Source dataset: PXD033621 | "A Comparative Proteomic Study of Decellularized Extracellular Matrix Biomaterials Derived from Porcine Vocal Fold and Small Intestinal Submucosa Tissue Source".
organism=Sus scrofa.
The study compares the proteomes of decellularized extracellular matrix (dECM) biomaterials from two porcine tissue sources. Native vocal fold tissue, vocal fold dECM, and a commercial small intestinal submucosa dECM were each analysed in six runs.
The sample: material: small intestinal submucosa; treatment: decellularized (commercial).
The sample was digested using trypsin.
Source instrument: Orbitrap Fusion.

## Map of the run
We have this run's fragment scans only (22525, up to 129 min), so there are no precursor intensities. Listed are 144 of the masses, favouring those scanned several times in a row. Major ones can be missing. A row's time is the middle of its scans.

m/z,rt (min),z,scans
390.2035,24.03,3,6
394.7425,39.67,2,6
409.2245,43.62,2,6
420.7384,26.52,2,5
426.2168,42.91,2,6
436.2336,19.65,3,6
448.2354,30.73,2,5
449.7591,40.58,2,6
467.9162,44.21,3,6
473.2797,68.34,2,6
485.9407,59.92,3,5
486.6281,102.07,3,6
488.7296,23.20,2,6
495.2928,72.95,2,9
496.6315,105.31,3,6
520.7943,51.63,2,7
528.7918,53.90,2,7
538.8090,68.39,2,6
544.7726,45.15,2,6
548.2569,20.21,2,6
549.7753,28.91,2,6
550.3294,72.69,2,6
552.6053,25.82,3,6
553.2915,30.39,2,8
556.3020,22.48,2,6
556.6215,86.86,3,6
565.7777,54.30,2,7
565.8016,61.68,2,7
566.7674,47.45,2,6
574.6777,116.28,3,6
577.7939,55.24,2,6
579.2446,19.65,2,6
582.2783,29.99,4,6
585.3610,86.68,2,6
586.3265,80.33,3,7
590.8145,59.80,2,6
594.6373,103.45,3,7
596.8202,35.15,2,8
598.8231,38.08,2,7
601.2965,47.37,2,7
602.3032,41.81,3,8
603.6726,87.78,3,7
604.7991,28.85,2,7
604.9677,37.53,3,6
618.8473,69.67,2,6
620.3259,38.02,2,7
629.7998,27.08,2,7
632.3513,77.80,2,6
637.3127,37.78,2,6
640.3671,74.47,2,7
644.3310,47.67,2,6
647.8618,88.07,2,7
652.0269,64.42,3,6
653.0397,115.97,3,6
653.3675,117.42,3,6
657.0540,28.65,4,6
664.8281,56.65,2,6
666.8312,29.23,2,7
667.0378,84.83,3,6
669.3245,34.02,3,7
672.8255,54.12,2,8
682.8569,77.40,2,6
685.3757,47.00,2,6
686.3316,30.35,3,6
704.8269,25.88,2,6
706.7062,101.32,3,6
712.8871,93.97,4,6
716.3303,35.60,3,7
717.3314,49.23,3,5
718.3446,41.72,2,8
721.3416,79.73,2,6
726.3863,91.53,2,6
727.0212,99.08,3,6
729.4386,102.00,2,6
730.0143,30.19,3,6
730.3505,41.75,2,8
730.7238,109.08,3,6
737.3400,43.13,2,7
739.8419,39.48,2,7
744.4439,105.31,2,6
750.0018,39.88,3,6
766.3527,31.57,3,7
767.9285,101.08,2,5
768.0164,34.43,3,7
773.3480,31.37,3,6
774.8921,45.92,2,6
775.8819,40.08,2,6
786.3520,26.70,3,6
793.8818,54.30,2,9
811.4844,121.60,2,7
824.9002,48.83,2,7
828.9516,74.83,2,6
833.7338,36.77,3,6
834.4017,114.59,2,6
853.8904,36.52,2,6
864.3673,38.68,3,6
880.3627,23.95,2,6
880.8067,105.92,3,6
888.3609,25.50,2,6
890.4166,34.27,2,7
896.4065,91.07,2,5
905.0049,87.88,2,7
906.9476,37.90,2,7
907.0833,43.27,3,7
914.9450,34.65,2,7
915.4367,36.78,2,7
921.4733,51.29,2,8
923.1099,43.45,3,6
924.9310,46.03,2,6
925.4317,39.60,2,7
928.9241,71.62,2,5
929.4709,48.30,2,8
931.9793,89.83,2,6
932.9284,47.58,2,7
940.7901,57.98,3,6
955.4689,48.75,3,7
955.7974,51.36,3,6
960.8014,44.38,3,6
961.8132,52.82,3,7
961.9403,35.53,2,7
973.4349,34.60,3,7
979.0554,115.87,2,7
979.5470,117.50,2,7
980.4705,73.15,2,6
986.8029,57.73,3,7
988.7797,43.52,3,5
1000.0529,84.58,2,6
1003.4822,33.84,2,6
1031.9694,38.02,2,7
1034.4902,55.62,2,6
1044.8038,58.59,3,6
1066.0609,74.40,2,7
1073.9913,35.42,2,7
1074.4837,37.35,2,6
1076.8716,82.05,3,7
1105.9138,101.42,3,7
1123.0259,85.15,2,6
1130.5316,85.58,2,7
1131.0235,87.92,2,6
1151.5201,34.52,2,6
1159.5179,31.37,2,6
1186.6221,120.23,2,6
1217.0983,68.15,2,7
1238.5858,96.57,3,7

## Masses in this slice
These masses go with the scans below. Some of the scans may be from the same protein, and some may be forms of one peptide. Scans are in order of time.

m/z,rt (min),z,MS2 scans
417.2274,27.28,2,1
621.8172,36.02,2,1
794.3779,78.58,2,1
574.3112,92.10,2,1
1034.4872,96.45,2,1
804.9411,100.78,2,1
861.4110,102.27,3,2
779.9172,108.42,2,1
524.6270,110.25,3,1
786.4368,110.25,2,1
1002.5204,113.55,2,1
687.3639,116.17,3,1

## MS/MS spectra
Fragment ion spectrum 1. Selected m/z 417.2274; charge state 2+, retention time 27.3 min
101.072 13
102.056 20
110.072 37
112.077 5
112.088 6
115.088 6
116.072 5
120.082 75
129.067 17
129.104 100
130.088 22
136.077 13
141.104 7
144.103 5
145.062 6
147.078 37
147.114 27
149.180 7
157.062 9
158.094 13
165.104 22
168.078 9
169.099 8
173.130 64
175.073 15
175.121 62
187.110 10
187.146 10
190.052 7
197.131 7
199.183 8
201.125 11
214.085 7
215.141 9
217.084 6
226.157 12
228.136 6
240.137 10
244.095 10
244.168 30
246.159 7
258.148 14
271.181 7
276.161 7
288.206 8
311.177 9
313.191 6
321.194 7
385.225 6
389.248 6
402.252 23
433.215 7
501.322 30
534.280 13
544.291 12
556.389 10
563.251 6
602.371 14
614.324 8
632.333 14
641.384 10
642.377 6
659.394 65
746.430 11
Best hit: SSGTVNIR
Probability: 0.99
Peak assignments: {"112.088": "R-NH3 immonium", "147.078": "a2+", "157.062": "b2-H2O+", "158.094": "y1-NH3+", "175.073": "b2+", "175.121": "y1+", "214.085": "b3-H2O+", "240.137": "internal GTV-H2O", "258.148": "internal GTV", "271.181": "y2-NH3+", "288.206": "y2+", "321.194": "y6-H2O++", "385.225": "y3-NH3+", "402.252": "y3+", "501.322": "y4+", "602.371": "y5+", "641.384": "y6-H2O+", "659.394": "y6+", "746.430": "y7+"}

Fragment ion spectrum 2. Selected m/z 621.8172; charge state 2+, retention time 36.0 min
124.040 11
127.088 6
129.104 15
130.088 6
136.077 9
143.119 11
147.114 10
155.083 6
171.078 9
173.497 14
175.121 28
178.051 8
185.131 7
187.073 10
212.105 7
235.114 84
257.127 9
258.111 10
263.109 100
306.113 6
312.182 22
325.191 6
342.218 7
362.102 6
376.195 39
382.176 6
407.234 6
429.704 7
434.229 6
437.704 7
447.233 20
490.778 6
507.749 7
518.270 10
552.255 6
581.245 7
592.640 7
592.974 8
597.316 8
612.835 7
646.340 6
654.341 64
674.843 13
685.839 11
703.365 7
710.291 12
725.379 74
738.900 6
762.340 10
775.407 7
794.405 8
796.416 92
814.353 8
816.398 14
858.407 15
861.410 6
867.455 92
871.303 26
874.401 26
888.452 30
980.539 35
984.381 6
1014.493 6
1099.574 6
Best hit: M(+31.99)VLAAAGGVEHR
Probability: 0.85
Peak assignments: {"175.121": "y1+", "185.131": "internal LA", "235.114": "a2+", "257.127": "internal AAGG", "263.109": "b2+", "312.182": "y2+", "376.195": "b3+", "434.229": "y9++", "447.233": "b4+", "490.778": "y10++", "518.270": "b5+", "597.316": "y5+", "654.341": "y6+", "725.379": "y7+", "796.416": "y8+", "867.455": "y9+", "980.539": "y10+"}

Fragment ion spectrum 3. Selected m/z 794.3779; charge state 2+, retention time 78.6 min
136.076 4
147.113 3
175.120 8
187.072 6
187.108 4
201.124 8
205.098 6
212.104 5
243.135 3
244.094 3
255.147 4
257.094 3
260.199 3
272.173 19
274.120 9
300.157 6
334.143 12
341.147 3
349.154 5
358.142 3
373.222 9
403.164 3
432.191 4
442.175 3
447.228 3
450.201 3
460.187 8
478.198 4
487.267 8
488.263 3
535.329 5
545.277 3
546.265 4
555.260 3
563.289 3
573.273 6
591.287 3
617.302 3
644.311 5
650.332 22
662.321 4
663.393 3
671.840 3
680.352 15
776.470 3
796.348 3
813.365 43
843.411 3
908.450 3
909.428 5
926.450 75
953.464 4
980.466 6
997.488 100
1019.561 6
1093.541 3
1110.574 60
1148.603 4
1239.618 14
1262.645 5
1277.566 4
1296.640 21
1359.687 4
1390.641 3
Best hit: GSFGELALM(+31.99)YNTPR
Probability: 0.90
Peak assignments: {"136.076": "Y immonium", "175.120": "y1+", "187.072": "internal GE", "205.098": "internal FG", "243.135": "internal EL", "255.147": "y2-NH3+", "272.173": "y2+", "274.120": "b3-H2O+", "300.157": "internal GEL", "334.143": "internal FGE", "349.154": "b4+", "373.222": "y3+", "447.228": "internal FGEL", "450.201": "a5+", "460.187": "b5-H2O+", "478.198": "b5+", "487.267": "y4+", "563.289": "a6+", "573.273": "b6-H2O+", "591.287": "b6+", "644.311": "b7-H2O+", "650.332": "y5+", "662.321": "b7+", "813.365": "y6+", "909.428": "y7-NH3+", "926.450": "y7+", "980.466": "y8-NH3+", "997.488": "y8+", "1093.541": "y9-NH3+", "1110.574": "y9+", "1239.618": "y10+", "1296.640": "y11+"}

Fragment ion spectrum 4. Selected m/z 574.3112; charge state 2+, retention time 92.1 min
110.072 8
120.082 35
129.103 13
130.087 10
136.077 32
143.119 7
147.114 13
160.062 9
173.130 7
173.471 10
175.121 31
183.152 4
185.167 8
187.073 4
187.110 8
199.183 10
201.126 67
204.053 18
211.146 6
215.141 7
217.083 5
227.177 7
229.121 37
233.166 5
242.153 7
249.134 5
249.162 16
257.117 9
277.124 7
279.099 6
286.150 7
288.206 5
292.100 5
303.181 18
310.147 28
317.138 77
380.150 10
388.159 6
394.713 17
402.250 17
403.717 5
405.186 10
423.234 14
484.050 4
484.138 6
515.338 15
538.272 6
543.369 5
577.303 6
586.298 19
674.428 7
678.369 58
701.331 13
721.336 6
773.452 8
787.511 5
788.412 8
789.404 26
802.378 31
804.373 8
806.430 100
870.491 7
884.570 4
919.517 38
Best hit: DLIQM(+31.99)LVQR
Probability: 0.90
Peak assignments: {"175.121": "y1+", "199.183": "internal LI-CO", "201.126": "a2+", "227.177": "internal LI", "229.121": "b2+", "242.153": "internal IQ", "277.124": "internal M(+31.99)L", "292.100": "internal QM(+31.99)", "303.181": "y2+", "402.250": "y3+", "403.717": "y6++", "405.186": "internal IQM(+31.99)", "515.338": "y4+", "678.369": "y5+", "789.404": "y6-NH3+", "806.430": "y6+", "919.517": "y7+"}

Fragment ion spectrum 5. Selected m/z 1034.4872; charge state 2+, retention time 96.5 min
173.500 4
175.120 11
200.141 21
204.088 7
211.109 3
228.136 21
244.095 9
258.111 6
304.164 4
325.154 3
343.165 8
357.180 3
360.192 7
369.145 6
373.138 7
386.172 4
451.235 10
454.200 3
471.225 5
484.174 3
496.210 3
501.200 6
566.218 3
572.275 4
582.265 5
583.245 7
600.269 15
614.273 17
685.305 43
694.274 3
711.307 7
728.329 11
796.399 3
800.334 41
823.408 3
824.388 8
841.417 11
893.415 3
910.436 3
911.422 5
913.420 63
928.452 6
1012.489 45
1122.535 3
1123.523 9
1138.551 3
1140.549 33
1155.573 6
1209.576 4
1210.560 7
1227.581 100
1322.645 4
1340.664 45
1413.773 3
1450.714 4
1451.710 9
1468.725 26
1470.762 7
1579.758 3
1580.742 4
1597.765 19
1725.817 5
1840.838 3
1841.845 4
Best hit: NLDQEQLSQVLDAM(+31.99)FER
Probability: 0.90
Peak assignments: {"175.120": "y1+", "200.141": "a2+", "211.109": "b2-NH3+", "228.136": "b2+", "244.095": "internal DQ", "258.111": "internal QE", "304.164": "y2+", "325.154": "b3-H2O+", "343.165": "b3+", "357.180": "internal LDQ", "373.138": "internal DQE", "386.172": "internal QEQ", "451.235": "y3+", "454.200": "b4-NH3+", "471.225": "b4+", "501.200": "internal DQEQ", "572.275": "a5+", "583.245": "b5-NH3+", "600.269": "b5+", "614.273": "y4+", "685.305": "y5+", "711.307": "b6-NH3+", "728.329": "b6+", "800.334": "y6+", "823.408": "b7-H2O+", "824.388": "b7-NH3+", "841.417": "b7+", "910.436": "b8-H2O+", "911.422": "b8-NH3+", "913.420": "y7+", "928.452": "b8+", "1012.489": "y8+", "1122.535": "y9-H2O+", "1123.523": "y9-NH3+", "1138.551": "b10-NH3+", "1140.549": "y9+", "1155.573": "b10+", "1209.576": "y10-H2O+", "1210.560": "y10-NH3+", "1227.581": "y10+", "1322.645": "y11-H2O+", "1340.664": "y11+", "1450.714": "y12-H2O+", "1451.710": "y12-NH3+", "1468.725": "y12+", "1579.758": "y13-H2O+", "1580.742": "y13-NH3+", "1597.765": "y13+", "1725.817": "y14+"}

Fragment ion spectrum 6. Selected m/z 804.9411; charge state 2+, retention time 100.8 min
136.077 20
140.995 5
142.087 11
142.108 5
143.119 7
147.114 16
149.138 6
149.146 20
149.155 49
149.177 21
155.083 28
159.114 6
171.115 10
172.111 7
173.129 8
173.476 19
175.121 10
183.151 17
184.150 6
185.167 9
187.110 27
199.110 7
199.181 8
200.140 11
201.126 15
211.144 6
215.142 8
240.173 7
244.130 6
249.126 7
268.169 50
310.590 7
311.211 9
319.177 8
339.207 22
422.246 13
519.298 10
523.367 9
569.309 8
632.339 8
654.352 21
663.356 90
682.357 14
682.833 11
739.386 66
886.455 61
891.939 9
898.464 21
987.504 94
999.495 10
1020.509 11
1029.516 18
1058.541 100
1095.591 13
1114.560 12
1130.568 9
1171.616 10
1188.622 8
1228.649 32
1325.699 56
Best hit: LGLPGLATFGYSLSGR
Probability: 0.99
Peak assignments: {"136.077": "Y immonium", "143.119": "a2+", "155.083": "internal PG", "171.115": "b2+", "173.129": "internal SL-CO", "175.121": "y1+", "201.126": "internal SL", "249.126": "internal TF", "268.169": "internal GLP", "319.177": "y3+", "339.207": "internal PGLA", "519.298": "y5+", "654.352": "y13-H2O++", "663.356": "y13++", "682.357": "y6+", "739.386": "y7+", "886.455": "y8+", "987.504": "y9+", "1058.541": "y10+", "1171.616": "y11+", "1228.649": "y12+", "1325.699": "y13+"}

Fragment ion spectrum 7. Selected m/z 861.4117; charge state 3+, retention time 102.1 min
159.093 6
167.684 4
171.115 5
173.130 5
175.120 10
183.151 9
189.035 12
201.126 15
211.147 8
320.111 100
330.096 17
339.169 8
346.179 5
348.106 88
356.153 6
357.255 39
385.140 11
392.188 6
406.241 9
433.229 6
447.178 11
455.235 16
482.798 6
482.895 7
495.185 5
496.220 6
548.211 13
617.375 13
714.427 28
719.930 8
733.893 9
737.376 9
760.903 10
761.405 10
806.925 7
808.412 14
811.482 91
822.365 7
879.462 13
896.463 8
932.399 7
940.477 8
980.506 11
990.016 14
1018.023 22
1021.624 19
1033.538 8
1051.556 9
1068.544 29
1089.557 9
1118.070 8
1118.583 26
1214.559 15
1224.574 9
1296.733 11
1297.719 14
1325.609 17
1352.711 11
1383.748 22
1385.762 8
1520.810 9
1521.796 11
Best hit: not identified

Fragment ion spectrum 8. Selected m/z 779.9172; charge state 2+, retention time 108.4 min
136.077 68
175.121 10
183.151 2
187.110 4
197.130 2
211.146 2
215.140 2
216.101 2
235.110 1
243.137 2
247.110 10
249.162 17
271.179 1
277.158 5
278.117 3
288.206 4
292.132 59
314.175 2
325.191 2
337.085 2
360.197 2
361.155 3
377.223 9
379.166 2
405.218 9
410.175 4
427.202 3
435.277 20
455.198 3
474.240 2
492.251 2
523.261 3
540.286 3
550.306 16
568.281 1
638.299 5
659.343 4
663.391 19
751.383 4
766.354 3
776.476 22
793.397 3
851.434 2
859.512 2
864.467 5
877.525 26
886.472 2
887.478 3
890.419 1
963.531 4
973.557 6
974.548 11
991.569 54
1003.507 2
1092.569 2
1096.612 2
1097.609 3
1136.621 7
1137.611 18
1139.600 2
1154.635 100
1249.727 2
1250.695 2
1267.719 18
Best hit: GAYIYNTLIDFIR
Probability: 0.99
Peak assignments: {"136.077": "Y immonium", "175.121": "y1+", "197.130": "internal TL-H2O", "215.140": "internal TL", "216.101": "internal NT", "235.110": "internal AY", "249.162": "internal YI-CO", "271.179": "y2-NH3+", "277.158": "internal YI", "278.117": "internal YN", "288.206": "y2+", "292.132": "b3+", "361.155": "internal YNT-H2O", "377.223": "a4+", "379.166": "internal YNT", "405.218": "b4+", "435.277": "y3+", "492.251": "internal IYNT", "540.286": "a5+", "550.306": "y4+", "568.281": "b5+", "663.391": "y5+", "766.354": "b7-NH3+", "776.476": "y6+", "859.512": "y7-H2O+", "877.525": "y7+", "973.557": "y8-H2O+", "974.548": "y8-NH3+", "991.569": "y8+", "1136.621": "y9-H2O+", "1137.611": "y9-NH3+", "1154.635": "y9+", "1250.695": "y10-NH3+", "1267.719": "y10+"}

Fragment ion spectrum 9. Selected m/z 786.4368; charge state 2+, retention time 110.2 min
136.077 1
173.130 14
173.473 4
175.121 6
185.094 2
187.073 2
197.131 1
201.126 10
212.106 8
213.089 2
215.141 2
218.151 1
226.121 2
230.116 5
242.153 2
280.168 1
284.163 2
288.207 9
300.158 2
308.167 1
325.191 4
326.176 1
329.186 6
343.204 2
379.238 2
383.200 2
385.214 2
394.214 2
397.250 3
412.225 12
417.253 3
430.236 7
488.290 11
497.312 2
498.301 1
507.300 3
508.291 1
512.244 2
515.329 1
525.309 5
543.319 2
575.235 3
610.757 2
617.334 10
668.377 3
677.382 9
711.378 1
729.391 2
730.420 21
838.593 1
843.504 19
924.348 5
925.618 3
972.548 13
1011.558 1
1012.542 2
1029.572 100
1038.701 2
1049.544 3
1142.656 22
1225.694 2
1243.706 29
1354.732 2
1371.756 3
Best hit: SLQTLGEIIEAELR
Probability: 0.99
Peak assignments: {"173.130": "a2+", "175.121": "y1+", "187.073": "internal GE", "197.131": "internal TL-H2O", "201.126": "b2+", "212.106": "internal QT-H2O", "215.141": "internal TL", "230.116": "internal QT", "242.153": "internal LQ", "288.207": "y2+", "300.158": "internal LGE", "325.191": "internal LQT-H2O", "329.186": "b3+", "343.204": "internal LQT", "412.225": "b4-H2O+", "417.253": "y3+", "430.236": "b4+", "488.290": "y4+", "515.329": "a5+", "525.309": "b5-H2O+", "543.319": "b5+", "617.334": "y5+", "677.382": "y12-H2O++", "711.378": "b7-H2O+", "729.391": "b7+", "730.420": "y6+", "843.504": "y7+", "972.548": "y8+", "1011.558": "y9-H2O+", "1012.542": "y9-NH3+", "1029.572": "y9+", "1142.656": "y10+", "1225.694": "y11-H2O+", "1243.706": "y11+", "1354.732": "y12-NH3+", "1371.756": "y12+"}

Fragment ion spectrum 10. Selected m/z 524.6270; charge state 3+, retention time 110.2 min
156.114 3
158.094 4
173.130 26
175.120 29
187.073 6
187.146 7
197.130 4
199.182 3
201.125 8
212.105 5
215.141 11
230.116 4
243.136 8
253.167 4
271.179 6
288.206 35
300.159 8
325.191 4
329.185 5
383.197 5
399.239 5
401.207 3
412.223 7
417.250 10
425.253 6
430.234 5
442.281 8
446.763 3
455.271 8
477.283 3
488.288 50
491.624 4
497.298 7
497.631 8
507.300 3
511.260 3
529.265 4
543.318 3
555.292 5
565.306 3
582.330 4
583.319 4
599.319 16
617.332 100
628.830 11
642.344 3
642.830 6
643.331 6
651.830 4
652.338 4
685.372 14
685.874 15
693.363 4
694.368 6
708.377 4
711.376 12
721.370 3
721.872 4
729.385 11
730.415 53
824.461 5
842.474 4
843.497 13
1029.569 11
Same neutral mass as scan 9, in a different charge state and at about the same time. Recurring here: scan 9's y1+, y2+, y3+, y4+, y5+, y6+, y7+ and y9+.
Best hit: SLQTLGEIIEAELR
Probability: 0.99
Peak assignments: {"158.094": "y1-NH3+", "173.130": "a2+", "175.120": "y1+", "187.073": "internal GE", "187.146": "internal TL-CO", "197.130": "internal TL-H2O", "201.125": "b2+", "212.105": "internal QT-H2O", "215.141": "internal TL", "230.116": "internal QT", "243.136": "internal EI", "271.179": "y2-NH3+", "288.206": "y2+", "300.159": "internal LGE", "329.185": "b3+", "399.239": "y3-H2O+", "401.207": "internal TLGE", "412.223": "b4-H2O+", "417.250": "y3+", "430.234": "b4+", "488.288": "y4+", "543.318": "b5+", "582.330": "b6-H2O+", "583.319": "b6-NH3+", "599.319": "y5-H2O+", "617.332": "y5+", "711.376": "b7-H2O+", "729.385": "b7+", "730.415": "y6+", "824.461": "b8-H2O+", "842.474": "b8+", "843.497": "y7+", "1029.569": "y9+"}

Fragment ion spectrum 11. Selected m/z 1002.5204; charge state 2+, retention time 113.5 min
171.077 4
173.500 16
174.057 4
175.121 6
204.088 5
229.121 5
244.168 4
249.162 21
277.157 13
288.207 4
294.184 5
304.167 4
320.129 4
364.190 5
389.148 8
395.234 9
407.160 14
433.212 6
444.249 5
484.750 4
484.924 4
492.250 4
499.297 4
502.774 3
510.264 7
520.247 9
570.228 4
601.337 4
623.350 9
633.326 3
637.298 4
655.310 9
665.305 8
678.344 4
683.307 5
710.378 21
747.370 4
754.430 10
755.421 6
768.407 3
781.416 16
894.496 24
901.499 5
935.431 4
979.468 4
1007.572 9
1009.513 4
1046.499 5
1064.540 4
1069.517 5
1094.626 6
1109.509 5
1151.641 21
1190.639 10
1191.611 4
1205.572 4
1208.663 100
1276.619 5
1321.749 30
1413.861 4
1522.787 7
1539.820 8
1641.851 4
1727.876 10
Best hit: LYSTW(+31.99)IGGSILASLDTFK
Probability: 0.90
Peak assignments: {"229.121": "internal LD", "249.162": "a2+", "277.157": "b2+", "294.184": "y2+", "320.129": "internal TW(+31.99)", "364.190": "b3+", "389.148": "internal STW(+31.99)-H2O", "395.234": "y3+", "407.160": "internal STW(+31.99)", "433.212": "internal TW(+31.99)I", "492.250": "y4-H2O+", "510.264": "y4+", "520.247": "internal STW(+31.99)I", "570.228": "internal YSTW(+31.99)", "623.350": "y5+", "655.310": "a5+", "665.305": "b5-H2O+", "683.307": "b5+", "710.378": "y6+", "781.416": "y7+", "894.496": "y8+", "979.468": "b9-H2O+", "1094.626": "y10+", "1151.641": "y11+", "1208.663": "y12+", "1321.749": "y13+", "1522.787": "y14-NH3+", "1539.820": "y14+"}

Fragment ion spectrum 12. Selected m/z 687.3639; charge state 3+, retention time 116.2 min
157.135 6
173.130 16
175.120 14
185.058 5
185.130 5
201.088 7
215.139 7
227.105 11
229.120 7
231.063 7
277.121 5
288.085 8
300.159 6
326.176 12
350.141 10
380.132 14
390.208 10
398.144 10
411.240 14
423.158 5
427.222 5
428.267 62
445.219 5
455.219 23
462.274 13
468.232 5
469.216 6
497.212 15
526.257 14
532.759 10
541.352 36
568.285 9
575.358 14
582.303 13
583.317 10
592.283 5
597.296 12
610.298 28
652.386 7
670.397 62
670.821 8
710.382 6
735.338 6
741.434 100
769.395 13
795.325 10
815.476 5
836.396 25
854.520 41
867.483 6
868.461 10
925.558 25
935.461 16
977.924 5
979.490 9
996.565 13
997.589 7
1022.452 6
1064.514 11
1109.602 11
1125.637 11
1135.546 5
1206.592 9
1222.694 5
Best hit: FSM(+31.99)VLPEVEAALAEIPGVR
Probability: 0.85
Peak assignments: {"157.135": "internal AL-CO", "175.120": "y1+", "185.130": "internal AL", "201.088": "internal EA", "227.105": "internal PE", "229.120": "internal EV", "300.159": "internal VEA", "326.176": "internal PEV", "350.141": "internal SM(+31.99)V", "380.132": "b3-H2O+", "398.144": "b3+", "411.240": "y4-NH3+", "428.267": "y4+", "455.219": "internal PEVE", "469.216": "a4+", "497.212": "b4+", "526.257": "internal PEVEA", "541.352": "y5+", "582.303": "a5+", "592.283": "b5-H2O+", "597.296": "internal PEVEAA", "610.298": "b5+", "652.386": "y6-H2O+", "670.397": "y6+", "741.434": "y7+", "836.396": "b7+", "854.520": "y8+", "925.558": "y9+", "935.461": "b8+", "1064.514": "b9+", "1125.637": "y11+", "1135.546": "b10+", "1206.592": "b11+"}

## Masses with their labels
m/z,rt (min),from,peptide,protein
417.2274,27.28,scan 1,SSGTVNIR,TARS1
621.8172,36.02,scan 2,M(+31.99)VLAAAGGVEHR,UQCRC1
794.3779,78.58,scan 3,GSFGELALM(+31.99)YNTPR,PRKAR2A
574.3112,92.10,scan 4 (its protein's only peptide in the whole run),DLIQM(+31.99)LVQR,TOP2B (rests on one peptide)
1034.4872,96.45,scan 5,NLDQEQLSQVLDAM(+31.99)FER,PRKAR2A
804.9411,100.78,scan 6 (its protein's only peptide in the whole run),LGLPGLATFGYSLSGR,Uncharacterized protein (A0A4X1URD4) (rests on one peptide)
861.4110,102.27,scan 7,unlabelled,-
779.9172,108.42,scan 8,GAYIYNTLIDFIR,TARS1
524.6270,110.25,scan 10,SLQTLGEIIEAELR,FARSA
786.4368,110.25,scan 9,SLQTLGEIIEAELR,FARSA
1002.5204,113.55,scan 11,LYSTW(+31.99)IGGSILASLDTFK,Actin related protein 1A (A0A8D0VKQ1)
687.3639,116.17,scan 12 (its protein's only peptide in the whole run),FSM(+31.99)VLPEVEAALAEIPGVR,ISOC1 (rests on one peptide)

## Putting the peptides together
- Scans 1 and 8: 2 peptides of threonine--tRNA ligase (TARS1, A0A8D1X1G7). These scans cover residues 351-363 and 684-691 of its 725 residues.
- Scans 3 and 5: 2 peptides of cAMP-dependent protein kinase type II-alpha regulatory subunit (PRKAR2A, C1PIG4). These scans cover residues 139-155 and 201-214 of its 401 residues.